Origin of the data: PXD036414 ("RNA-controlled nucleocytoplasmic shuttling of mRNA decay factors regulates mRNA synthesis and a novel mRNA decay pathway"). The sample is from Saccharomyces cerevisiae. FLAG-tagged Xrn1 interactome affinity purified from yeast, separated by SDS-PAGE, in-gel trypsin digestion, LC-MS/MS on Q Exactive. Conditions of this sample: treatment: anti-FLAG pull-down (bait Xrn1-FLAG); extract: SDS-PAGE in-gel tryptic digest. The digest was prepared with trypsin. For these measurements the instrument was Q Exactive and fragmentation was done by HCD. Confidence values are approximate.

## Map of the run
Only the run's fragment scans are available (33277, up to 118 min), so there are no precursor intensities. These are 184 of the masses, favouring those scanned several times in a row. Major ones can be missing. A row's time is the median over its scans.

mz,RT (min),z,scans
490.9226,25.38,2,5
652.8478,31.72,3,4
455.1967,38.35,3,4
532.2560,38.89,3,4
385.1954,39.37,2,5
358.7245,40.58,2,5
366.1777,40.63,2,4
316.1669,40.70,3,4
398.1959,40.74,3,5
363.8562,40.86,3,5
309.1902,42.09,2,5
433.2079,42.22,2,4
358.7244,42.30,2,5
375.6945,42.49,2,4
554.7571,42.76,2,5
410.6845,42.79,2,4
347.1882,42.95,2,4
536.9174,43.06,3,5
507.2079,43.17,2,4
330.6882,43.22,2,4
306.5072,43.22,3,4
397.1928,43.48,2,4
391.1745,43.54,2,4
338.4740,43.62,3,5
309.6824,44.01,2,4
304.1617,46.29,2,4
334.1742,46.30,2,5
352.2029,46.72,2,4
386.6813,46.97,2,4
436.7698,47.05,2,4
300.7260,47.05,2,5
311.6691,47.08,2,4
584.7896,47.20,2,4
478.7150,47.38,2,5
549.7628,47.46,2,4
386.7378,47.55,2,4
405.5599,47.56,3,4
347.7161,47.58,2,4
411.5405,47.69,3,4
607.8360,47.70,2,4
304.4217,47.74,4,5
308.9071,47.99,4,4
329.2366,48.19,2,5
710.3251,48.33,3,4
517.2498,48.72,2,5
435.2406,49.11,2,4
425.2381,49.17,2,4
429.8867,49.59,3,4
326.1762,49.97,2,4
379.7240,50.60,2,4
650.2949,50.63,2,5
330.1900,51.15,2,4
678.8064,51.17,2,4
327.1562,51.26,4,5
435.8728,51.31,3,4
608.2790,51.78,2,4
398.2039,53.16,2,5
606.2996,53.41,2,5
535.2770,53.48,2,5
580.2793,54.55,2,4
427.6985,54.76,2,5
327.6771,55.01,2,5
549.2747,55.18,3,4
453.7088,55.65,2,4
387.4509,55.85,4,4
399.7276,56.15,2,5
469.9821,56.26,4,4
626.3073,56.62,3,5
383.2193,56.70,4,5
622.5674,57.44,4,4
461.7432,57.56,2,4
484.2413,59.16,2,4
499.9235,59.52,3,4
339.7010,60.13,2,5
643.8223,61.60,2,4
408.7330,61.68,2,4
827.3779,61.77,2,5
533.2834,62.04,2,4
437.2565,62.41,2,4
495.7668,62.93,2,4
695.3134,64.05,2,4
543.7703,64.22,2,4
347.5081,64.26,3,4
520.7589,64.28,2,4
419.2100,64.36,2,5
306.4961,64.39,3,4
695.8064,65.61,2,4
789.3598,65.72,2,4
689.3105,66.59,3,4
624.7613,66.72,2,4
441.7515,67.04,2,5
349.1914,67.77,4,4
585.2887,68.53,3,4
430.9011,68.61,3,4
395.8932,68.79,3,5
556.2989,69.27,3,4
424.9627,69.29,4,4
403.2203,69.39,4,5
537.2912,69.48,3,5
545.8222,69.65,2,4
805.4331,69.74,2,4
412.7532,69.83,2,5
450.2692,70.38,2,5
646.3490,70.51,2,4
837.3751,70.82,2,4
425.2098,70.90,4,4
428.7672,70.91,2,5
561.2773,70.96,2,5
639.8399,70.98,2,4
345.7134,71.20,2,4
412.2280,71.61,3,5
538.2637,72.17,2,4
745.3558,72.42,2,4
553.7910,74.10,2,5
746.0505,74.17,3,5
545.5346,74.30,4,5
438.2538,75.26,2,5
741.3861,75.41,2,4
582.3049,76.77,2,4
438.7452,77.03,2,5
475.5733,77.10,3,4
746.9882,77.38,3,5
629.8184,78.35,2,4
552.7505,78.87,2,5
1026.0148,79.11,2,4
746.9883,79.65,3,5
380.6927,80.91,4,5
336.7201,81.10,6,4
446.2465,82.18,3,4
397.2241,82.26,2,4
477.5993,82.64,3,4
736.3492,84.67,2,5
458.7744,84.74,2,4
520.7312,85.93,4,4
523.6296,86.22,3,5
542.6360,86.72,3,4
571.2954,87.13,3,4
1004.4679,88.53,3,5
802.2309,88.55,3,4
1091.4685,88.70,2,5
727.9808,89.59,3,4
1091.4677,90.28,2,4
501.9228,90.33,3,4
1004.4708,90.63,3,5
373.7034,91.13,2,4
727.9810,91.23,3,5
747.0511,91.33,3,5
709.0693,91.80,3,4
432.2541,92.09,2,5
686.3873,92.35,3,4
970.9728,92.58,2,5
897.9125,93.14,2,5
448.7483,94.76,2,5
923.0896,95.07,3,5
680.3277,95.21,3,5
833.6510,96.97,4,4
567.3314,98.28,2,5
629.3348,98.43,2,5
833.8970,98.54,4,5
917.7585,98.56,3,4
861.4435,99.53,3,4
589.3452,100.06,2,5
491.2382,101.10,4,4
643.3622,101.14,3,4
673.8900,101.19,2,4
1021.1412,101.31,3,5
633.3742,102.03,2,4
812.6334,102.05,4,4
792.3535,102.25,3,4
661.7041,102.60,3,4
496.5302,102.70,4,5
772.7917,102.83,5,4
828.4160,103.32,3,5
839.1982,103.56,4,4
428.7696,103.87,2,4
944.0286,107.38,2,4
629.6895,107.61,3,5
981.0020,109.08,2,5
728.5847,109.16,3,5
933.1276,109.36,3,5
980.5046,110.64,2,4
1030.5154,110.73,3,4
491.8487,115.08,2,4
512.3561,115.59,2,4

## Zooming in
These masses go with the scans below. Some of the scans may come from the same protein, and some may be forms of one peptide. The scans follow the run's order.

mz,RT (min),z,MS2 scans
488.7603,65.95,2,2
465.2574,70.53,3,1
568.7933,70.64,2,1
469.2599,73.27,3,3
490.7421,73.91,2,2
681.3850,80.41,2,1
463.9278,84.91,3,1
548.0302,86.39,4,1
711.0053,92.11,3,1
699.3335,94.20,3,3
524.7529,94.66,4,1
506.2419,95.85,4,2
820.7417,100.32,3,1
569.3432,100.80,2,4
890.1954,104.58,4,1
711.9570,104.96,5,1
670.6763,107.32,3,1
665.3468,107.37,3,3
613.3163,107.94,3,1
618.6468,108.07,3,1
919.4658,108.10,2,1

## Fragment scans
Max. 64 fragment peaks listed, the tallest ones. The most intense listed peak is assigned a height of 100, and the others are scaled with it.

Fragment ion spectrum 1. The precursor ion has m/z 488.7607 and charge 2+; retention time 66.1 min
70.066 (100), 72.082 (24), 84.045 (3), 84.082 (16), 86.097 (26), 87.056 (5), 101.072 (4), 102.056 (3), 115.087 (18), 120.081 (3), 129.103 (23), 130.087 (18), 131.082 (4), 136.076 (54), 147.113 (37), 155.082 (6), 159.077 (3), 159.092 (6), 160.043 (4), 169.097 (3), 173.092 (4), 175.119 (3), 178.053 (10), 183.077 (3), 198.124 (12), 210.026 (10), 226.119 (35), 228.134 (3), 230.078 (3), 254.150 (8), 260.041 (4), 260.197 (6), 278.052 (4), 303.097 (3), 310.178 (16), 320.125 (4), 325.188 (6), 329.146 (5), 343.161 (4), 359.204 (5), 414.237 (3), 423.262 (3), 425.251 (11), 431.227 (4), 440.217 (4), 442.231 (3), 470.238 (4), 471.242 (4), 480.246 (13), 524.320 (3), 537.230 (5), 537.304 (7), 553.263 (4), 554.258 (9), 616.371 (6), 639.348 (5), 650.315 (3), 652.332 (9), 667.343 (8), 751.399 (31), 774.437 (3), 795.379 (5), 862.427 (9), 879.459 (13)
Interpreted peaks:
imm P: 70.066
imm V: 72.082
imm Q-NH3: 84.045
imm K-NH3: 84.082
imm L/I: 86.097
imm N: 87.056
imm Q: 101.072
y1-H2O: 129.103
y1-NH3: 130.087
imm Y: 136.076
y1: 147.113
a2: 198.124
b2: 226.119
internal QV: 228.134
internal DN: 230.078
y2: 310.178
b3: 325.188
internal VDN: 329.146
internal QVD: 343.161
y3: 423.262
y7-H2O^2: 431.227
b4: 440.217
internal VDNL: 442.231
prec-NH3^2: 480.246
b5-NH3: 537.230
y4: 537.304
b5: 554.258
a6: 639.348
b6-NH3: 650.315
y5: 652.332
b6: 667.343
y6: 751.399
y7-NH3: 862.427
y7: 879.459
Putative IDs: {"PQVDNLYK": 0.50, "PQVDNIYK": 0.50}
Mass alone cannot separate the I and L versions.

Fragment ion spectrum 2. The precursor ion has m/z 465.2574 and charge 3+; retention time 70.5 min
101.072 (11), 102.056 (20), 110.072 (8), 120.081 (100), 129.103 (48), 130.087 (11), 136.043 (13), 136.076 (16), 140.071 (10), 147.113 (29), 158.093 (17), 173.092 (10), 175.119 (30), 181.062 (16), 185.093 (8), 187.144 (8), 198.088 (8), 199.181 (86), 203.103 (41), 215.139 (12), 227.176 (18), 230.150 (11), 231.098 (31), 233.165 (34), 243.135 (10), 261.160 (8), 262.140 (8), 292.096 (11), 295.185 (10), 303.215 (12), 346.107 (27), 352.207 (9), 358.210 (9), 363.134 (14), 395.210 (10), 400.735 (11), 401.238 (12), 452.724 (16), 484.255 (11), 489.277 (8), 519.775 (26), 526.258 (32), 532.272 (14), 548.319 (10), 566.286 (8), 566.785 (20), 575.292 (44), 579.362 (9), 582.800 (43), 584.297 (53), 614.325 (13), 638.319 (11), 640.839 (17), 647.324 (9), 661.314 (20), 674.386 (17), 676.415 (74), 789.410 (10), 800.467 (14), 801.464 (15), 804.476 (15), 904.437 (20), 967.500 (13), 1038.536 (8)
Interpreted peaks:
imm Q: 101.072
imm E: 102.056
y1-H2O: 129.103
y1-NH3: 130.087
imm Y: 136.076
y1: 147.113
a2: 199.181
b2: 227.176
y2: 303.215
internal AM[Dioxidation]Q: 363.134
y7^2: 484.255
y8^2: 519.775
y9-H2O^2: 575.292
y4: 579.362
y9^2: 584.297
y10^2: 640.839
y5: 676.415
y6: 804.476
y7: 967.500
y8: 1038.536
Putative IDs: {"LIEAM[Dioxidation]QPYLRK": 0.90}

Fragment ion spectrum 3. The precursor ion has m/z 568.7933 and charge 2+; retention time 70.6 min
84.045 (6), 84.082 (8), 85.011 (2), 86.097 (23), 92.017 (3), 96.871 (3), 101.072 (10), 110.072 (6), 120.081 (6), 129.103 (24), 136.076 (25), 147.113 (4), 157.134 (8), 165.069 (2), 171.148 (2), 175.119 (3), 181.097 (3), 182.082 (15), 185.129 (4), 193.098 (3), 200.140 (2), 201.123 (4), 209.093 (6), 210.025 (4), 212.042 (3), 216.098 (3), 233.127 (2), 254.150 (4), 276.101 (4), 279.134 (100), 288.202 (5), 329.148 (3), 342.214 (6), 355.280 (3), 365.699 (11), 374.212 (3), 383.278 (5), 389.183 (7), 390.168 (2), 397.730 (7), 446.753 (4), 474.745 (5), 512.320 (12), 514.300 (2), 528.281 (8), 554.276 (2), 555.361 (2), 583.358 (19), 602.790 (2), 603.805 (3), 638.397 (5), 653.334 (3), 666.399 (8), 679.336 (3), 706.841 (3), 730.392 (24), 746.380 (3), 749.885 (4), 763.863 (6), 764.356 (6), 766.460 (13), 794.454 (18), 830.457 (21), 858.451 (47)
Interpreted peaks:
imm E-H2O: 84.045
imm L/I: 86.097
imm Q: 101.072
imm Y: 136.076
y1: 182.082
internal M[Oxidation]Q: 276.101
y2: 279.134
a3: 355.280
b6^2: 365.699
b3: 383.278
y3-H2O: 389.183
y3-NH3: 390.168
b4: 512.320
a5: 555.361
b5: 583.358
b6: 730.392
b7-CH4SO: 794.454
a7: 830.457
b7: 858.451
Putative IDs: {"RLIEAM[Oxidation]QPY": 0.99}

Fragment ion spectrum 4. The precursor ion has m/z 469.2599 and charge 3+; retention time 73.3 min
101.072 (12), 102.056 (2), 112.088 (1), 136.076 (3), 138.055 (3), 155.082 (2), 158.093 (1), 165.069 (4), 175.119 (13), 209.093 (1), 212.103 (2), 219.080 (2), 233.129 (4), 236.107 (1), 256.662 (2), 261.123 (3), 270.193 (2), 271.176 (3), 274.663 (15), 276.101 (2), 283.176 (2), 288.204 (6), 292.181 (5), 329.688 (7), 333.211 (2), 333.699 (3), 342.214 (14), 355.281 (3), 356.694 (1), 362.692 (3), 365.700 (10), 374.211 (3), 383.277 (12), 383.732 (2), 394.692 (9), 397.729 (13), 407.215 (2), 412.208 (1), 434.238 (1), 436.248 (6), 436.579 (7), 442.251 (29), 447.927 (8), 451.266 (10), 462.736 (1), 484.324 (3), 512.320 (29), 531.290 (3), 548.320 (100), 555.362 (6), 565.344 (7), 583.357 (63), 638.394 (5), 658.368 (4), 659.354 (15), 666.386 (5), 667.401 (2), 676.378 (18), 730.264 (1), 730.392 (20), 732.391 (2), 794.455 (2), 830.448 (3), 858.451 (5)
Relative to scan 3, the neutral mass is about 269.19 Da heavier. Shared peaks include scan 3's b3, b4, b5, b6, b6^2 and b7. Shifted by that mass: that scan's y1 to 451.266 (y3 here), y2 to 548.320 (y4 here).
Interpreted peaks:
imm Q: 101.072
imm E: 102.056
imm R-NH3: 112.088
imm Y: 136.076
y1-NH3: 158.093
y1: 175.119
internal AM[Oxidation]: 219.080
internal PY-CO: 233.129
b4^2: 256.662
internal PY: 261.123
b2: 270.193
y2-NH3: 271.176
y4^2: 274.663
internal M[Oxidation]Q: 276.101
b5-H2O^2: 283.176
y2: 288.204
b5^2: 292.181
a3: 355.281
b6-H2O^2: 356.694
b6^2: 365.700
b3: 383.277
y6^2: 412.208
y3-NH3: 434.238
prec-CH4SO^3: 447.927
y3: 451.266
a4: 484.324
b4: 512.320
y4-NH3: 531.290
y4: 548.320
a5: 555.362
b5-H2O: 565.344
b5: 583.357
y5-NH3: 659.354
y5: 676.378
b6: 730.392
b7-CH4SO: 794.455
y7-CH4SO: 830.448
b7: 858.451
Putative IDs: {"RLIEAM[Oxidation]QPYLR": 0.99}

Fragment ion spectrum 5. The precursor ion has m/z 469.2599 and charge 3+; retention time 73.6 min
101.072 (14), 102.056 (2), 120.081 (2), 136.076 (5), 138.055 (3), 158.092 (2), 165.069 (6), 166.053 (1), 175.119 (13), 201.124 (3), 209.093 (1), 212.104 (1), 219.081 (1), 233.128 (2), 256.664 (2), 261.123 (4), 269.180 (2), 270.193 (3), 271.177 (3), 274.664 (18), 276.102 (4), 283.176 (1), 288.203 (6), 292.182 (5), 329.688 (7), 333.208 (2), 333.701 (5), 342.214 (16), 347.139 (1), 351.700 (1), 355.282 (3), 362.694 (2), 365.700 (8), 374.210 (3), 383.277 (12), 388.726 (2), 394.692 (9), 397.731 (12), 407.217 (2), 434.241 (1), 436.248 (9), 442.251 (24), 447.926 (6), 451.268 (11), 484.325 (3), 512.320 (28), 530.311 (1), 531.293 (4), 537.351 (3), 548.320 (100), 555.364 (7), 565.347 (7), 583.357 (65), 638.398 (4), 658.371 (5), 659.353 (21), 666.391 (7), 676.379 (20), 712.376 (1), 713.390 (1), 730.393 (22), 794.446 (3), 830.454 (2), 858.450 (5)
The same precursor as scan 4 and at about the same time. Shared peaks include that scan's b6^2, b7, y1, y2, y3, y4, y4^2 and y5.
Interpreted peaks:
imm Q: 101.072
imm E: 102.056
imm Y: 136.076
y1-NH3: 158.092
y1: 175.119
internal AM[Oxidation]: 219.081
internal PY-CO: 233.128
b4^2: 256.664
internal PY: 261.123
b2: 270.193
y2-NH3: 271.177
y4^2: 274.664
internal M[Oxidation]Q: 276.102
b5-H2O^2: 283.176
y2: 288.203
b5^2: 292.182
internal AM[Oxidation]Q: 347.139
a3: 355.282
b6^2: 365.700
internal PYL: 374.210
b3: 383.277
y3-NH3: 434.241
prec-CH4SO^3: 447.926
y3: 451.268
a4: 484.325
b4: 512.320
y4-H2O: 530.311
y4-NH3: 531.293
y4: 548.320
a5: 555.364
b5-H2O: 565.347
b5: 583.357
y5-NH3: 659.353
b6-CH4SO: 666.391
y5: 676.379
b6-H2O: 712.376
b6: 730.393
a7: 830.454
b7: 858.450
Putative IDs: {"RLIEAM[Oxidation]QPYLR": 0.99}

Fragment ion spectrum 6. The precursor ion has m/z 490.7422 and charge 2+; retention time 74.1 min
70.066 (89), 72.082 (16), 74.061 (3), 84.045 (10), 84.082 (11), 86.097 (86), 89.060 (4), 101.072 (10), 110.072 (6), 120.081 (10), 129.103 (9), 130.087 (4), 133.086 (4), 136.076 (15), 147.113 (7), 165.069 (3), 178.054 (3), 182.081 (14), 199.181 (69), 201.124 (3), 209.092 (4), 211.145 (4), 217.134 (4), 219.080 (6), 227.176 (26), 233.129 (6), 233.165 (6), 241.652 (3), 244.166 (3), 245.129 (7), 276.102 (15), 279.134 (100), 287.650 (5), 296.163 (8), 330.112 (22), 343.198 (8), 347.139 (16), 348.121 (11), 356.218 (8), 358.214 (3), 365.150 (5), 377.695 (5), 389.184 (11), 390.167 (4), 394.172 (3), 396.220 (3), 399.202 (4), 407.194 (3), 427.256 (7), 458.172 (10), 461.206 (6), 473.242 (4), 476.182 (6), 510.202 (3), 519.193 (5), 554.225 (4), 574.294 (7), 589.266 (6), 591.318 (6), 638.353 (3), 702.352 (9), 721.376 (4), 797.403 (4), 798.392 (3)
Compared with scan 3, the neutral mass is about 156.10 Da lighter. The peaks in common include that scan's y1 and y2. Moved by the same mass: scan 3's b3 to 227.176 (b2 here), b4 to 356.218 (b3 here), b5 to 427.256 (b4 here), b6 to 574.294 (b5 here), b7 to 702.352 (b6 here).
Interpreted peaks:
imm P: 70.066
imm E-H2O: 84.045
imm L/I: 86.097
imm Q: 101.072
imm Y: 136.076
y1: 182.081
a2: 199.181
internal AM[Oxidation]: 219.080
b2: 227.176
internal M[Oxidation]Q: 276.102
y2: 279.134
internal EAM[Oxidation]-H2O: 330.112
internal AM[Oxidation]Q: 347.139
internal EAM[Oxidation]: 348.121
b3: 356.218
y3-H2O: 389.184
y3-NH3: 390.167
y3: 407.194
b4: 427.256
internal IEAM[Oxidation]: 461.206
internal EAM[Oxidation]Q: 476.182
y4: 554.225
b5: 574.294
b6-CH4SO: 638.353
b6: 702.352
Putative IDs: {"LIEAM[Oxidation]QPY": 0.99}

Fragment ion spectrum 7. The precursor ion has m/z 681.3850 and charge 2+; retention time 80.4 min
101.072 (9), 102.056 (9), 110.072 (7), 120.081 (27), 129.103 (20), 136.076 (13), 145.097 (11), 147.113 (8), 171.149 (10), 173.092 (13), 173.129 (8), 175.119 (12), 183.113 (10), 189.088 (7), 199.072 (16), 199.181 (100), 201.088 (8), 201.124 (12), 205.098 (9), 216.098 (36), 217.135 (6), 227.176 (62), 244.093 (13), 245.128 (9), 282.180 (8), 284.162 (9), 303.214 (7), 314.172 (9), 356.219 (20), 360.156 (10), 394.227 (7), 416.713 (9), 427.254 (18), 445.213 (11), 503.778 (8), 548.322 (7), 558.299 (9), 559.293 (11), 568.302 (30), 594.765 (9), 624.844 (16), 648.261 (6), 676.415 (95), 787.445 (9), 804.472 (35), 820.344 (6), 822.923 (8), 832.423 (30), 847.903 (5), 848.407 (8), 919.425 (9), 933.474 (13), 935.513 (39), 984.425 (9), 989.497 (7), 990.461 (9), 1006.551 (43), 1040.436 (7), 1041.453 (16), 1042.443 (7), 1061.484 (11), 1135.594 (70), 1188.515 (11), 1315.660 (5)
Compared with scan 2, the neutral mass is about 31.99 Da lighter. Recurring here: scan 2's b2, y1, y2, y5 and y6. Shifted by that mass, divided by the ion's charge: scan 2's y7 to 935.513, y8 to 1006.551, y8^2 to 503.778, y9^2 to 568.302, y10^2 to 624.844.
Interpreted peaks:
imm Q: 101.072
imm E: 102.056
y1-H2O: 129.103
imm Y: 136.076
y1: 147.113
internal EA-CO: 173.092
a2: 199.181
internal EA: 201.088
b2: 227.176
y2: 303.214
internal IEA: 314.172
b3: 356.219
y6-NH3^2: 394.227
b4: 427.254
internal IEAM: 445.213
y8^2: 503.778
b5: 558.299
y9-H2O^2: 559.293
y9^2: 568.302
y10^2: 624.844
y5: 676.415
y6-NH3: 787.445
y6: 804.472
y7: 935.513
y8: 1006.551
y9: 1135.594
Putative IDs: {"LIEAMQPYLRK": 0.99}

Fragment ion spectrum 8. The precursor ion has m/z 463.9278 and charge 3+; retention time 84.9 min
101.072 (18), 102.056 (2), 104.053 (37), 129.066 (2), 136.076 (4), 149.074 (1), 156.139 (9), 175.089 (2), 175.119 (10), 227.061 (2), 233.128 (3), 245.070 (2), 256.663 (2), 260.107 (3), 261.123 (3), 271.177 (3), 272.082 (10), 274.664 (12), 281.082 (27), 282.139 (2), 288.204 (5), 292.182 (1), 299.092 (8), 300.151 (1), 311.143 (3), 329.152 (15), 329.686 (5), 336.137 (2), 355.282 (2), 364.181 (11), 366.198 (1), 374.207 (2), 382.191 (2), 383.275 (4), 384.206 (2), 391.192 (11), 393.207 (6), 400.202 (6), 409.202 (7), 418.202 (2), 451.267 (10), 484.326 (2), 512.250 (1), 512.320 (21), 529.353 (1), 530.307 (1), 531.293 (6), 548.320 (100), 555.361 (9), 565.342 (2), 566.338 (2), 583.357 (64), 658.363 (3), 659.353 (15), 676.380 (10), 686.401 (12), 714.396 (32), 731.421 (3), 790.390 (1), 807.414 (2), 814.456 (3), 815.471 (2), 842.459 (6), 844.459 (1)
Relative to scan 4, this peptide measures about 16.00 Da lighter. The peaks in common include that scan's b5, b5^2, y1, y2, y3, y4, y4^2 and y5. Moved by the same mass: that scan's b6 to 714.396, b7 to 842.459.
Interpreted peaks:
imm Q: 101.072
imm E: 102.056
imm M: 104.053
imm Y: 136.076
y1: 175.119
internal PY-CO: 233.128
b4^2: 256.663
internal MQ: 260.107
internal PY: 261.123
y2-NH3: 271.177
y4^2: 274.664
y2: 288.204
b5^2: 292.182
a3: 355.282
internal PYL: 374.207
b3: 383.275
y3: 451.267
a4: 484.326
b4: 512.320
y4-H2O: 530.307
y4-NH3: 531.293
y4: 548.320
a5: 555.361
b5-H2O: 565.342
b5: 583.357
y5-NH3: 659.353
y5: 676.380
a6: 686.401
b6: 714.396
y6-NH3: 790.390
y6: 807.414
a7: 814.456
b7: 842.459
Putative IDs: {"RLIEAMQPYLR": 0.99}

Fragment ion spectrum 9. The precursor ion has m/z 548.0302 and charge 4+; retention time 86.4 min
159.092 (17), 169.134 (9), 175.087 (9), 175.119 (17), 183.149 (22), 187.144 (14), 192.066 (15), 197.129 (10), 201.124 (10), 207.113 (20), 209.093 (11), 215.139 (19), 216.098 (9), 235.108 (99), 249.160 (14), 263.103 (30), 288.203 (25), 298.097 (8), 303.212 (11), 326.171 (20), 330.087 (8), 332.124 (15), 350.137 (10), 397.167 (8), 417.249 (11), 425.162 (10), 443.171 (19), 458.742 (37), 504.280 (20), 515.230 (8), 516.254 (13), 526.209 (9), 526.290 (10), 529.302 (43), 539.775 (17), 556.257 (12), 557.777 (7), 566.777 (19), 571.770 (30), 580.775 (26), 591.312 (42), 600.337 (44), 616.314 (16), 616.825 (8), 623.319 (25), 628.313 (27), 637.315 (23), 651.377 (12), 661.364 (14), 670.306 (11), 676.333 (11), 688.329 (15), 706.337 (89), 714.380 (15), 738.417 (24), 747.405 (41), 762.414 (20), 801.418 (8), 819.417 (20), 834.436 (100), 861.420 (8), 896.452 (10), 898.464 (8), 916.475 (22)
Interpreted peaks:
y1: 175.119
y2: 288.203
b2: 298.097
internal PLD: 326.171
b3: 397.167
y3: 417.249
y8^2: 458.742
y4: 504.280
b4: 526.209
b9-H2O^2: 571.770
b9^2: 580.775
y5: 591.312
b10-H2O^2: 628.313
b10^2: 637.315
y6-H2O: 688.329
y6: 706.337
y7-H2O: 801.418
y7: 819.417
y8-H2O: 898.464
y8: 916.475
Putative IDs: {"HC[Carbamidomethyl]VEKEYITIPLDSSEIR": 0.99}

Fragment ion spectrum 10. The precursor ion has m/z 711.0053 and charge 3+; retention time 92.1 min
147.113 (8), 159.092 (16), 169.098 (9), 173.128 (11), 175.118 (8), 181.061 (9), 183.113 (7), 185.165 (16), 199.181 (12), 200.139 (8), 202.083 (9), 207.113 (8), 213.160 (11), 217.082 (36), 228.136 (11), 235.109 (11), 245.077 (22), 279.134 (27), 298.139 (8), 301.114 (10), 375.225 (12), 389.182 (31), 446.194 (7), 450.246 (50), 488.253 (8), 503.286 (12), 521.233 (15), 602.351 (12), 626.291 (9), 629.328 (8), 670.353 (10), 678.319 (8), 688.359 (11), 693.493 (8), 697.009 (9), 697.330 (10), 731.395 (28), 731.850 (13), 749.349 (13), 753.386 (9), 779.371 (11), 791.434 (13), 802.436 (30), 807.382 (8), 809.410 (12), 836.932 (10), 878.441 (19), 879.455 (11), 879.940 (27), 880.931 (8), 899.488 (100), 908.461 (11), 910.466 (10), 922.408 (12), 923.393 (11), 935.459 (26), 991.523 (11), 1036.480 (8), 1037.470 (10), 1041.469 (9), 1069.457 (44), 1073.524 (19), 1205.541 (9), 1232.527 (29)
Interpreted peaks:
y1: 147.113
internal PA: 169.098
internal VQ-CO: 200.139
a2: 217.082
internal VQ: 228.136
b2: 245.077
internal PAE: 298.139
y3: 375.225
y8^2: 450.246
y4: 503.286
y5: 602.351
y6: 731.395
y7: 802.436
y15^2: 879.940
y8: 899.488
y16-NH3^2: 935.459
a9: 1041.469
b9: 1069.457
b10: 1232.527
Putative IDs: {"DEQSPIHDFYPAEVQLDK": 0.99}

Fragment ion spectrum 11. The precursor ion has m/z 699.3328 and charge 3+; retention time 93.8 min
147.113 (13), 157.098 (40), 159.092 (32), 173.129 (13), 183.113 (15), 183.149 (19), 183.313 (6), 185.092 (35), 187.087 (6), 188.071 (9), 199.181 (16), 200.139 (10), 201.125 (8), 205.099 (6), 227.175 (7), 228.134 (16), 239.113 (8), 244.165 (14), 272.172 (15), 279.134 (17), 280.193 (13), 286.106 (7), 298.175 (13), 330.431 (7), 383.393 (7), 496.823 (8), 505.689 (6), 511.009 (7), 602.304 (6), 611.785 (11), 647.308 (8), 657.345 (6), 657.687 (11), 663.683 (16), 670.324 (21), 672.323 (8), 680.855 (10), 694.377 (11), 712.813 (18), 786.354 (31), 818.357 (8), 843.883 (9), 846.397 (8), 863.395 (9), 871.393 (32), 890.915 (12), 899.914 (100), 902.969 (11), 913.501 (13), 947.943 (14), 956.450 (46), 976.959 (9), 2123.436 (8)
Interpreted peaks:
y1: 147.113
a2: 157.098
b2: 185.092
internal LGG: 228.134
b3: 298.175
y9^2: 611.785
y17^3: 670.324
y5: 672.323
y11^2: 712.813
y6: 786.354
y14^2: 871.393
y15-H2O^2: 890.915
y15^2: 899.914
y16-NH3^2: 947.943
y16^2: 956.450
Putative IDs: {"SPLGGIFSDIEH[Carbamidomethyl]NHC[Carbamidomethyl]VEK": 0.25, "SPLGGIFSDIE[Carbamidomethyl]HNHC[Carbamidomethyl]VEK": 0.10}
Same sequence; the site is what is uncertain.

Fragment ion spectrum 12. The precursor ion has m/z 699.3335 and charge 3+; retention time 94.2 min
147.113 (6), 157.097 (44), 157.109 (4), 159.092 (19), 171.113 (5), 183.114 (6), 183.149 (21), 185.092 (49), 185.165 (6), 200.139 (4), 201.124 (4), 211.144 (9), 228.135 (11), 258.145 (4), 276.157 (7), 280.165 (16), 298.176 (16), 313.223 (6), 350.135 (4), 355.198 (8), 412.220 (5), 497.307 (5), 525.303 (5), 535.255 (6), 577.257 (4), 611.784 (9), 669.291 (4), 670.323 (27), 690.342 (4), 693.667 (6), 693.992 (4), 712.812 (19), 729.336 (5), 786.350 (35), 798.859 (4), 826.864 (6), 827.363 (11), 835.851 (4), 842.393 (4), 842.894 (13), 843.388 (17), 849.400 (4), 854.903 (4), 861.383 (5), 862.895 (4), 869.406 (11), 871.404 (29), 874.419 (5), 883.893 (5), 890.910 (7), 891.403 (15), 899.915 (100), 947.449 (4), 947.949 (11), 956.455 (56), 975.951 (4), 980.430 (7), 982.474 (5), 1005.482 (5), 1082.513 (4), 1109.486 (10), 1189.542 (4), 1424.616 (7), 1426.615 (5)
Interpreted peaks:
y1: 147.113
a2: 157.097
internal LG: 171.113
internal PL-CO: 183.149
b2: 185.092
internal PL: 211.144
internal LGG: 228.135
y2-H2O: 258.145
y2: 276.157
b3-H2O: 280.165
b3: 298.176
internal FSD: 350.135
b4: 355.198
b5: 412.220
a6: 497.307
b6: 525.303
y4: 535.255
y9^2: 611.784
y10^2: 669.291
y17^3: 670.323
prec-NH3^3: 693.667
y11^2: 712.812
y5: 729.336
y12^2: 786.350
y13^2: 842.894
y6: 843.388
b15^2: 861.383
y14-NH3^2: 862.895
y14^2: 871.404
y15-H2O^2: 890.910
y15-NH3^2: 891.403
y15^2: 899.915
y16-H2O^2: 947.449
y16-NH3^2: 947.949
y16^2: 956.455
y7: 980.430
y8: 1109.486
y11: 1424.616
Putative IDs: {"SPLGGIFSDIEHNH[Carbamidomethyl]C[Carbamidomethyl]VEK": 0.90}

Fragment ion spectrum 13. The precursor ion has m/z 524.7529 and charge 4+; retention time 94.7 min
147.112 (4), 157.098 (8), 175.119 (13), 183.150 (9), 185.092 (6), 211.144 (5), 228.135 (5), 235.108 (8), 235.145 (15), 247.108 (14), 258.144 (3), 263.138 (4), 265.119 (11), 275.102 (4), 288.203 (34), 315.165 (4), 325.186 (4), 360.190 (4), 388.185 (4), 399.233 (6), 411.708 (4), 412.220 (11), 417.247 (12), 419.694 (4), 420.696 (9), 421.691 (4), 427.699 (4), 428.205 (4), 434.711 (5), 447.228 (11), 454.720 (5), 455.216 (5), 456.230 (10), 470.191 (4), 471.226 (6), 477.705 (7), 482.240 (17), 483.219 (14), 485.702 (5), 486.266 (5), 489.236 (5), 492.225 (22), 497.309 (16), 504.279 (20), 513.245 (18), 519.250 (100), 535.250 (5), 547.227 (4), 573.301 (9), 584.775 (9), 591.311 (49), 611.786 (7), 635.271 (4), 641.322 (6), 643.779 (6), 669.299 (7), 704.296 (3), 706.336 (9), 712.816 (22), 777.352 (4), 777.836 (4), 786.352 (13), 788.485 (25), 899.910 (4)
Interpreted peaks:
y1: 147.112
a2: 157.098
b2: 185.092
y2-H2O: 258.144
b5: 412.220
y4: 535.250
y9^2: 611.786
y10^2: 669.299
y11-NH3^2: 704.296
y11^2: 712.816
y12-NH3^2: 777.836
y12^2: 786.352
y15^2: 899.910
Putative IDs: {"SPLGGIFSDIEHNH[Carbamidomethyl]C[Carbamidomethyl]VEK": 0.40, "SPLGGIFSDIEH[Carbamidomethyl]NHC[Carbamidomethyl]VEK": 0.20, "SPLGGIFSDIE[Carbamidomethyl]HNHC[Carbamidomethyl]VEK": 0.05}
Same sequence; the site is what is uncertain.

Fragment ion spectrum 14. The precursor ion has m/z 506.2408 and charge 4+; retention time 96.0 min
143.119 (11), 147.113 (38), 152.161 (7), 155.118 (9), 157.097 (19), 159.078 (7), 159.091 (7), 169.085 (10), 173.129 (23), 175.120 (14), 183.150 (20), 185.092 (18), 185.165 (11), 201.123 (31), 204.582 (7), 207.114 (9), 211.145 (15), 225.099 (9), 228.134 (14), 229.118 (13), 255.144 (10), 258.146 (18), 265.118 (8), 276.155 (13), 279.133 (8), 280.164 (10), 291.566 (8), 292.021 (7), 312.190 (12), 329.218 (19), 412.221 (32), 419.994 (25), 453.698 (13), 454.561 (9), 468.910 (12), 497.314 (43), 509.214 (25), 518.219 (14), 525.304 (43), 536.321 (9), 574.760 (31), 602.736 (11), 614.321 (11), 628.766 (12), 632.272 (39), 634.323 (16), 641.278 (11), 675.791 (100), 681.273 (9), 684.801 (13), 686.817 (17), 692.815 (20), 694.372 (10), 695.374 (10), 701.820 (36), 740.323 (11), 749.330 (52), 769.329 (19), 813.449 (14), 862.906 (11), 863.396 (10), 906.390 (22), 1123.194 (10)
Relative to scan 12, the neutral mass is about 74.04 Da lighter. Recurring here: scan 12's b2, b5, b6, y1 and y2. Shifted by that mass, divided by the ion's charge: scan 12's y6 to 769.329, y7 to 906.390, y9^2 to 574.760, y10^2 to 632.272, y11^2 to 675.791.
Interpreted peaks:
y1: 147.113
a2: 157.097
internal PL-CO: 183.150
b2: 185.092
internal DI-CO: 201.123
internal PL: 211.145
internal LGG: 228.134
internal DI: 229.118
y2-H2O: 258.146
y2: 276.155
b3-H2O: 280.164
b5: 412.221
y7^2: 453.698
y8-H2O^2: 509.214
y8^2: 518.219
b6: 525.304
y9^2: 574.760
y10^2: 632.272
y11^2: 675.791
y12-H2O^2: 740.323
y12^2: 749.330
y6: 769.329
y7: 906.390
Putative IDs: {"SPLGGIFSDIEHN[Ammonia-loss]HC[Carbamidomethyl]VEK": 0.70}

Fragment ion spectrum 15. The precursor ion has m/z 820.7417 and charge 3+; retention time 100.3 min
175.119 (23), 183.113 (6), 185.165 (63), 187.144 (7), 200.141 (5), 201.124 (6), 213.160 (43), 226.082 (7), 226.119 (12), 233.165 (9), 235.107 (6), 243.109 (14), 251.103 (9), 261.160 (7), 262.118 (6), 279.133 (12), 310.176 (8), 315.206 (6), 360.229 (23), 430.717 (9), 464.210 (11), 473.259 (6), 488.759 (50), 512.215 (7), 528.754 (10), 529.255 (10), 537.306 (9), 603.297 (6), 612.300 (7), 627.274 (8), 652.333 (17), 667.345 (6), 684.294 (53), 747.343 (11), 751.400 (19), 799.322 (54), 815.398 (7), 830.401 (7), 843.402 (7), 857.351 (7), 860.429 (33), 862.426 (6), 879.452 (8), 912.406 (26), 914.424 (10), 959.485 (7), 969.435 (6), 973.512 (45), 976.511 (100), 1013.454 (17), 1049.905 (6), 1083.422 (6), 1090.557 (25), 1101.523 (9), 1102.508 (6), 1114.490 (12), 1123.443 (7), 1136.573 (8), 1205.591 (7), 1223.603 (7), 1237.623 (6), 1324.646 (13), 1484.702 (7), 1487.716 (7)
Interpreted peaks:
b2-NH3: 226.082
internal PQ: 226.119
internal SF: 235.107
b2: 243.109
internal YS: 251.103
internal FN: 262.118
y2: 310.176
b7^2: 430.717
y8^2: 488.759
internal YSFN: 512.215
y4: 537.306
b10-H2O^2: 603.297
b10^2: 612.300
y5: 652.333
internal PQVDNL: 667.345
b6: 747.343
y6: 751.400
b7-NH3: 843.402
b7: 860.429
y7-NH3: 862.426
y7: 879.452
y8-NH3: 959.485
b8: 973.512
y8: 976.511
y9: 1090.557
b9: 1136.573
b10-H2O: 1205.591
b10: 1223.603
y10: 1237.623
y11: 1324.646
y12: 1487.716
Putative IDs: {"NQFGK[Carbamidomethyl]DLIYSFNPQVDNLYK": 0.30, "NQFGK[Carbamidomethyl]DLIYSFNPQVDNIYK": 0.30, "NQFGKD[Carbamidomethyl]LIYSFNPQVDNLYK": 0.15}

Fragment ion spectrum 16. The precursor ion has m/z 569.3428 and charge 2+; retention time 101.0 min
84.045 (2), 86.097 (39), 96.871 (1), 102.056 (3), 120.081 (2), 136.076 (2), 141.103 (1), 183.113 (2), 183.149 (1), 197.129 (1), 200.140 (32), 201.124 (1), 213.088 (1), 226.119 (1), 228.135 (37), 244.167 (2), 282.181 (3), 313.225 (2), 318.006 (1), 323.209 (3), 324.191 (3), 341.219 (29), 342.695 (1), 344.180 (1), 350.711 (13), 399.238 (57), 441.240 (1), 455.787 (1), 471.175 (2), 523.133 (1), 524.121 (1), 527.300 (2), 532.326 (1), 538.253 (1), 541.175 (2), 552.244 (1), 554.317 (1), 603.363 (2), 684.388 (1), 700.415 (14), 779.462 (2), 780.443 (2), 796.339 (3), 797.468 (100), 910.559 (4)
Interpreted peaks:
imm L/I: 86.097
imm F: 120.081
a2: 200.140
b2: 228.135
a3: 313.225
b3-H2O: 323.209
b3-NH3: 324.191
b3: 341.219
y6^2: 350.711
y7^2: 399.238
y4: 532.326
y5: 603.363
y6: 700.415
y7-NH3: 780.443
y7: 797.468
y8: 910.559
Putative IDs: {"NLIPPAFRPL": 0.99}

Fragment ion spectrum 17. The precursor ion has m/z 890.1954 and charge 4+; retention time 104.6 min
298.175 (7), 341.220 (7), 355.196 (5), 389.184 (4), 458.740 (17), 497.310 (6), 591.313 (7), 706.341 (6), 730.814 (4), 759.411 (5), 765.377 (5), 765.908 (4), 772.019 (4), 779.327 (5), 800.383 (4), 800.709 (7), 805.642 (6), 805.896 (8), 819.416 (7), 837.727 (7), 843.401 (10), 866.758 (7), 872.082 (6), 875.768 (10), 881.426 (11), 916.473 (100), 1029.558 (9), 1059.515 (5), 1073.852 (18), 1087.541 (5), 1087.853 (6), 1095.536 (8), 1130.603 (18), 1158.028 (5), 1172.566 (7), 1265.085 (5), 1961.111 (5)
Interpreted peaks:
b3: 298.175
internal LGGI: 341.220
b4: 355.196
y8^2: 458.740
y5: 591.313
y6: 706.341
b8: 759.411
y7: 819.416
y8: 916.473
y9: 1029.558
y10: 1130.603
Putative IDs: {"SPLGGIFSDIEHNHC[Carbamidomethyl]VEKEYITIPLDSSEIR at M+2": 0.85}

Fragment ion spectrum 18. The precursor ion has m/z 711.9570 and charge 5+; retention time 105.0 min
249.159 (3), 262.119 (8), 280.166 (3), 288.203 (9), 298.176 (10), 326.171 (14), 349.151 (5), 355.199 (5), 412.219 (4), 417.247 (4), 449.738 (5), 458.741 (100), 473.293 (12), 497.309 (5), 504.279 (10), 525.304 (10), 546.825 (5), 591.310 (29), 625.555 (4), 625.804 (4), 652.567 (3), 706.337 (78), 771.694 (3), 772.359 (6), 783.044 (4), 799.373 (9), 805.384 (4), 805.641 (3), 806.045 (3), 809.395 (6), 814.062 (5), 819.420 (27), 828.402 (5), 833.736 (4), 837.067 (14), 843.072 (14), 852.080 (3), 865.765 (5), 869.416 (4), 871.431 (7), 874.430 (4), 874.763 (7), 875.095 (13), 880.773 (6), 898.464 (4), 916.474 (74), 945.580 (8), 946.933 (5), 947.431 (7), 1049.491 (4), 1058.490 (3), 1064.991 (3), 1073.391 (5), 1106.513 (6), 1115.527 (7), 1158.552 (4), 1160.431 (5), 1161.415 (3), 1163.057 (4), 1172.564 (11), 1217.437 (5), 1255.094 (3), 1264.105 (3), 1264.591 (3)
Relative to scan 9, the neutral mass is about 1366.66 Da heavier. Shared peaks include that scan's y2, y3, y4, y5, y6, y7, y8 and y8^2. Moved by the same mass, divided by the ion's charge: scan 9's b9^2 to 1264.105 (b22^2 here).
Interpreted peaks:
b3-H2O: 280.166
y2: 288.203
b3: 298.176
internal PLD: 326.171
b4: 355.199
b5: 412.219
y3: 417.247
y8-H2O^2: 449.738
y8^2: 458.741
a6: 497.309
y4: 504.279
b6: 525.304
y5: 591.310
y6: 706.337
b20^3: 771.694
b21^3: 809.395
y20^3: 814.062
y7: 819.420
b22^3: 843.072
b9: 874.430
b23^3: 880.773
y8-H2O: 898.464
y8: 916.474
b17^2: 946.933
b17^2 13C: 947.431
b22-H2O^2: 1255.094
b22^2: 1264.105
Putative IDs: {"SPLGGIFSDIEHNHC[Carbamidomethyl]VEKEYITIPLDSSEIR": 0.99}

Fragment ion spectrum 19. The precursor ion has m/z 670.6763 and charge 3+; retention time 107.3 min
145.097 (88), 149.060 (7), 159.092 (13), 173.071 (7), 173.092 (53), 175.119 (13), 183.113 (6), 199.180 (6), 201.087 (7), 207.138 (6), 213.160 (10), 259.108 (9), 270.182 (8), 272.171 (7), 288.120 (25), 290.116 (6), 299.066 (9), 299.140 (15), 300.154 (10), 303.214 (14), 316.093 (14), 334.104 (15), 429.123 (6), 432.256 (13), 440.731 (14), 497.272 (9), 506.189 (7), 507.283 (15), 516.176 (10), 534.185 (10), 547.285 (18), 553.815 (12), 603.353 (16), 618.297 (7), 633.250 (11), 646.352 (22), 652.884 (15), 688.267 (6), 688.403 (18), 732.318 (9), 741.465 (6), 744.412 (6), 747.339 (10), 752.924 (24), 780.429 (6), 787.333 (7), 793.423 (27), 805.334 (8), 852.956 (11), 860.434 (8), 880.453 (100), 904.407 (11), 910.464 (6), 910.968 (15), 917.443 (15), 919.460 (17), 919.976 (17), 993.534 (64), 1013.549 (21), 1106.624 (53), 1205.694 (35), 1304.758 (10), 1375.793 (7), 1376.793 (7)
Interpreted peaks:
a2: 145.097
imm W: 159.092
b2: 173.092
y1: 175.119
internal EA: 201.087
internal VL: 213.160
internal AVV: 270.182
b3: 288.120
internal EAV: 300.154
y2: 303.214
internal DW[Dioxidation]: 334.104
y3: 432.256
y7^2: 440.731
y8^2: 497.272
b4: 506.189
internal ADW[Dioxidation]E: 534.185
y4: 547.285
y9^2: 553.815
y10^2: 603.353
y5: 646.352
y11^2: 652.884
y12^2: 688.403
y13-NH3^2: 744.412
y13^2: 752.924
b7-H2O: 787.333
y6: 793.423
b7: 805.334
y14-H2O^2: 852.956
y7: 880.453
b8: 904.407
y15-H2O^2: 910.464
y8: 993.534
y9: 1106.624
y10: 1205.694
y11: 1304.758
y12: 1375.793
y12 13C: 1376.793
Putative IDs: {"TADW[Dioxidation]EAVVLISFVDEKR": 0.90}

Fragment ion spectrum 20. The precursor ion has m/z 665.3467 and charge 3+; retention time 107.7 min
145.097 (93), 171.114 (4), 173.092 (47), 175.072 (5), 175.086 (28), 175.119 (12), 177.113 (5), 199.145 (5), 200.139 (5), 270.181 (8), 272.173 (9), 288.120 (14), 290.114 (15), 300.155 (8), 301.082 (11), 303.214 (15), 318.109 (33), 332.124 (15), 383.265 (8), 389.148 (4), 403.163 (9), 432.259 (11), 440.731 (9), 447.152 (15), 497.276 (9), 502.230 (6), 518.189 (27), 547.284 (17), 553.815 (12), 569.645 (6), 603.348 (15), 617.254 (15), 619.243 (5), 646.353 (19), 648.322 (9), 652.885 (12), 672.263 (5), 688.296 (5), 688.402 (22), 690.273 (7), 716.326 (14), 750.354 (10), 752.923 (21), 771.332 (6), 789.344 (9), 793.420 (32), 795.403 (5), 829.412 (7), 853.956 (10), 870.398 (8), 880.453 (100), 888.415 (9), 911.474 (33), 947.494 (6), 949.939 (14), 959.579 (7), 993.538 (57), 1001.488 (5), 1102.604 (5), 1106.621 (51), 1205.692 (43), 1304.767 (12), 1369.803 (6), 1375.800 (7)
Against scan 19, the neutral mass is about 15.99 Da lighter. The peaks in common include that scan's y9^2, y10, y10^2, y11, y11^2, y12, y12^2 and y13^2. Moved by the same mass: scan 19's b7 to 789.344, b8 to 888.415.
Interpreted peaks:
a2: 145.097
internal AV: 171.114
b2: 173.092
y1: 175.119
internal VV: 199.145
internal AVV: 270.181
b3: 288.120
internal DW[Oxidation]-CO: 290.114
internal EAV: 300.155
y2: 303.214
internal DW[Oxidation]: 318.109
internal W[Oxidation]E: 332.124
internal AVVL: 383.265
internal ADW[Oxidation]: 389.148
internal W[Oxidation]EA: 403.163
y3: 432.259
y7^2: 440.731
internal DW[Oxidation]E: 447.152
y8^2: 497.276
internal W[Oxidation]EAV: 502.230
internal ADW[Oxidation]E: 518.189
y4: 547.284
y9^2: 553.815
y14^3: 569.645
y10^2: 603.348
b5: 619.243
y5: 646.353
y11^2: 652.885
b6-H2O: 672.263
y12^2: 688.402
b6: 690.273
y13^2: 752.923
b7-H2O: 771.332
b7: 789.344
y6: 793.420
y14^2: 853.956
b8-H2O: 870.398
y7: 880.453
b8: 888.415
y15^2: 911.474
y8: 993.538
b9: 1001.488
y9: 1106.621
y10: 1205.692
y11: 1304.767
y12: 1375.800
Putative IDs: {"TADW[Oxidation]EAVVLISFVDEKR": 0.90}

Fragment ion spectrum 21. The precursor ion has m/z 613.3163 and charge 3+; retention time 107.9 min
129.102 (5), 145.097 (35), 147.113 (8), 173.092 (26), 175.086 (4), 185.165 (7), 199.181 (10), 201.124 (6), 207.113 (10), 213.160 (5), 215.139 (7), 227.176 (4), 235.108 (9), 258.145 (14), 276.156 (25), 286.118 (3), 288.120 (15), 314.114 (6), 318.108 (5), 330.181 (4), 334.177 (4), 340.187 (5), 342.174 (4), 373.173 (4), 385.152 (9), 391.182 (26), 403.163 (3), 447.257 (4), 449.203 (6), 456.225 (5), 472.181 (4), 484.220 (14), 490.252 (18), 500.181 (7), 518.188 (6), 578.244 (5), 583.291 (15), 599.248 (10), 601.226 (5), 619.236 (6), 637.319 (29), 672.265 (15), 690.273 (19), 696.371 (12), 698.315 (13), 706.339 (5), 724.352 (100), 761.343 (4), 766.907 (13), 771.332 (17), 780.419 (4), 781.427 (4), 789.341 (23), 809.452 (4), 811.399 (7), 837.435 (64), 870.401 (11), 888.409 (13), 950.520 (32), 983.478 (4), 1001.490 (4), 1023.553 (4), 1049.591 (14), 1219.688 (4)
Compared with scan 20, the neutral mass is about 156.09 Da lighter. Recurring here: that scan's b2, b3, b5, b6, b7, b8 and b9. Shifted by that mass: scan 20's y5 to 490.252 (y4 here), y6 to 637.319 (y5 here), y7 to 724.352 (y6 here), y8 to 837.435 (y7 here), y9 to 950.520 (y8 here).
Interpreted peaks:
y1-H2O: 129.102
a2: 145.097
y1: 147.113
b2: 173.092
internal VL-CO: 185.165
internal LI-CO: 199.181
internal IS: 201.124
internal SF-CO: 207.113
internal VL: 213.160
internal LI: 227.176
internal SF: 235.108
y2-H2O: 258.145
y2: 276.156
b3: 288.120
internal DW[Oxidation]: 318.108
internal SFV: 334.177
y3-H2O: 373.173
internal W[Oxidation]EA-H2O: 385.152
y3: 391.182
internal W[Oxidation]EA: 403.163
internal ISFV: 447.257
internal SFVD: 449.203
b4-H2O: 472.181
y4: 490.252
internal ADW[Oxidation]E: 518.188
b5-H2O: 601.226
b5: 619.236
y5: 637.319
b6-H2O: 672.265
b6: 690.273
y6-H2O: 706.339
y6: 724.352
a7: 761.343
y13-H2O^2: 766.907
b7-H2O: 771.332
b7: 789.341
y7: 837.435
b8-H2O: 870.401
b8: 888.409
y8: 950.520
b9-H2O: 983.478
b9: 1001.490
y9: 1049.591
y11: 1219.688
Putative IDs: {"TADW[Oxidation]EAVVLISFVDEK": 0.75}

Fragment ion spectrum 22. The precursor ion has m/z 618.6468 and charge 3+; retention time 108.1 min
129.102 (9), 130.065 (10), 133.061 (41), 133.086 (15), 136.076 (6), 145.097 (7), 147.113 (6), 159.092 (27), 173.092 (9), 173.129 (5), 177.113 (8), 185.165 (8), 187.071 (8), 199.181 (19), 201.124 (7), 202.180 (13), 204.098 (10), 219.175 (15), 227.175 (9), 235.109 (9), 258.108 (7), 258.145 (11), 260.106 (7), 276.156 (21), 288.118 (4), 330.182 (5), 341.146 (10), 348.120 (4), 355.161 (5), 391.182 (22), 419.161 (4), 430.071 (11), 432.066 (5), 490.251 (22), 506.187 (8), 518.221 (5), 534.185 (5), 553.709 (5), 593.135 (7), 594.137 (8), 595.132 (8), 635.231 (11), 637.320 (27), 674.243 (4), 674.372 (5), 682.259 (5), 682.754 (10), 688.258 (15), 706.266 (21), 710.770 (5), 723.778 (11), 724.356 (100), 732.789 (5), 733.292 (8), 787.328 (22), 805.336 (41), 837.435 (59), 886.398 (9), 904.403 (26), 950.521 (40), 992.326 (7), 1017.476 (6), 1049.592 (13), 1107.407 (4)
Compared with scan 19, this peptide measures about 156.09 Da lighter. Shared peaks include that scan's b2, b3, b4, b7 and b8. Shifted by that mass: scan 19's y5 to 490.251 (y4 here), y6 to 637.320 (y5 here), y7 to 724.356 (y6 here), y8 to 837.435 (y7 here), y9 to 950.521 (y8 here).
Interpreted peaks:
y1-H2O: 129.102
a2: 145.097
y1: 147.113
imm W: 159.092
b2: 173.092
internal IS-CO: 173.129
internal AD: 187.071
internal LI-CO: 199.181
internal IS: 201.124
internal LI: 227.175
internal SF: 235.109
y2-H2O: 258.145
y2: 276.156
b3: 288.118
internal W[Dioxidation]E: 348.120
y3: 391.182
y4: 490.251
b4: 506.187
internal W[Dioxidation]EAV: 518.221
internal ADW[Dioxidation]E: 534.185
b5: 635.231
y5: 637.320
b6-H2O: 688.258
b6: 706.266
y6: 724.356
b7-H2O: 787.328
b7: 805.336
y7: 837.435
b8-H2O: 886.398
b8: 904.403
y8: 950.521
b9: 1017.476
y9: 1049.592
Putative IDs: {"TADW[Dioxidation]EAVVLISFVDEK": 0.90}

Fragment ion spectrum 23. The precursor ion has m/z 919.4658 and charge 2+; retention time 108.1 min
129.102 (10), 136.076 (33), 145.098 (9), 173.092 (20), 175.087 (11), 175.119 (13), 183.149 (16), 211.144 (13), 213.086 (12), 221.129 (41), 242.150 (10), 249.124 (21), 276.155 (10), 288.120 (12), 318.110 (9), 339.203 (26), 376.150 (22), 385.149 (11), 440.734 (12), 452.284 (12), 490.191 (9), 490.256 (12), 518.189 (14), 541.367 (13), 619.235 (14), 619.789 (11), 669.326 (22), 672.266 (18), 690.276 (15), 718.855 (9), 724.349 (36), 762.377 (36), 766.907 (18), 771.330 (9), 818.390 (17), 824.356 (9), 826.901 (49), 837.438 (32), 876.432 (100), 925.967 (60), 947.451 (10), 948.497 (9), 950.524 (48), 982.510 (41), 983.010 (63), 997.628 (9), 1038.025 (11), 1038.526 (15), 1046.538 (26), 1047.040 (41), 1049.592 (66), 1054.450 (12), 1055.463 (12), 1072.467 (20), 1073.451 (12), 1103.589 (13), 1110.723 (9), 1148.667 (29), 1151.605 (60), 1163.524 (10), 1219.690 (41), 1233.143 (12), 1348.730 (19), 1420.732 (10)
Relative to scan 20, the neutral mass is about 156.10 Da lighter. Shared peaks include scan 20's b2, b3, b5 and b6. Shifted by that mass: scan 20's y3 to 276.155 (y2 here), y5 to 490.256 (y4 here), y7 to 724.349 (y6 here), y8 to 837.438 (y7 here), y9 to 950.524 (y8 here).
Interpreted peaks:
y1-H2O: 129.102
a2: 145.098
b2: 173.092
y2: 276.155
b3: 288.120
b4: 490.191
y4: 490.256
internal ADW[Oxidation]E: 518.189
b5: 619.235
b6-H2O: 672.266
b6: 690.276
y6: 724.349
y13-H2O^2: 766.907
b7-H2O: 771.330
y7: 837.438
y8: 950.524
y9: 1049.592
y10: 1148.667
y11: 1219.690
y12: 1348.730
Putative IDs: {"TADW[Oxidation]EAVVLISFVDEK": 0.90}

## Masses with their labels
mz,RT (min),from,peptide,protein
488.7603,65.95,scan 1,PQVDNLYK (I or L uncertain),XRN1
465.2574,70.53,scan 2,LIEAM[Dioxidation]QPYLRK,XRN1
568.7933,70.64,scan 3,RLIEAM[Oxidation]QPY,XRN1
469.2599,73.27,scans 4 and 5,RLIEAM[Oxidation]QPYLR,XRN1
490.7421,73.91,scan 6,LIEAM[Oxidation]QPY,XRN1
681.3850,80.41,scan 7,LIEAMQPYLRK,XRN1
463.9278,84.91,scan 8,RLIEAMQPYLR,XRN1
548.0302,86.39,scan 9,HC[Carbamidomethyl]VEKEYITIPLDSSEIR,XRN1
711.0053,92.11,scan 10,DEQSPIHDFYPAEVQLDK,XRN1
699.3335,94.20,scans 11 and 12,SPLGGIFSDIEHNH[Carbamidomethyl]C[Carbamidomethyl]VEK,XRN1
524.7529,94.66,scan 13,SPLGGIFSDIEHNH[Carbamidomethyl]C[Carbamidomethyl]VEK (only a guess),"XRN1, if the peptide is right"
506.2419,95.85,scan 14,SPLGGIFSDIEHN[Ammonia-loss]HC[Carbamidomethyl]VEK (uncertain),"XRN1, if the peptide is right"
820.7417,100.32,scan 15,NQFGK[Carbamidomethyl]DLIYSFNPQVDNLYK (only a guess),"XRN1, if the peptide is right"
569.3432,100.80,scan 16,NLIPPAFRPL,XRN1
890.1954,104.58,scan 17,SPLGGIFSDIEHNHC[Carbamidomethyl]VEKEYITIPLDSSEIR at M+2,XRN1
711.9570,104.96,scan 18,SPLGGIFSDIEHNHC[Carbamidomethyl]VEKEYITIPLDSSEIR,XRN1
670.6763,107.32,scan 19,TADW[Dioxidation]EAVVLISFVDEKR,XRN1
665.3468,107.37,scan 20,TADW[Oxidation]EAVVLISFVDEKR,XRN1
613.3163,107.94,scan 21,TADW[Oxidation]EAVVLISFVDEK (uncertain),"XRN1, if the peptide is right"
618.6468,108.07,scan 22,TADW[Dioxidation]EAVVLISFVDEK,XRN1
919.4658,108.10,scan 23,TADW[Oxidation]EAVVLISFVDEK,XRN1

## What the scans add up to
- Scans 1, 2, 3, 4, 5, 6, 7, 8, 9, 10, 12, 16, 17, 18, 19, 20, 22 and 23: 12 peptides of 5'-3' exoribonuclease 1 (XRN1, P22147). These scans cover residues 602-611, 614-631, 635-662 and 683-721 of its 1528 residues. Scans 11, 13, 14, 15 and 21 may belong here too.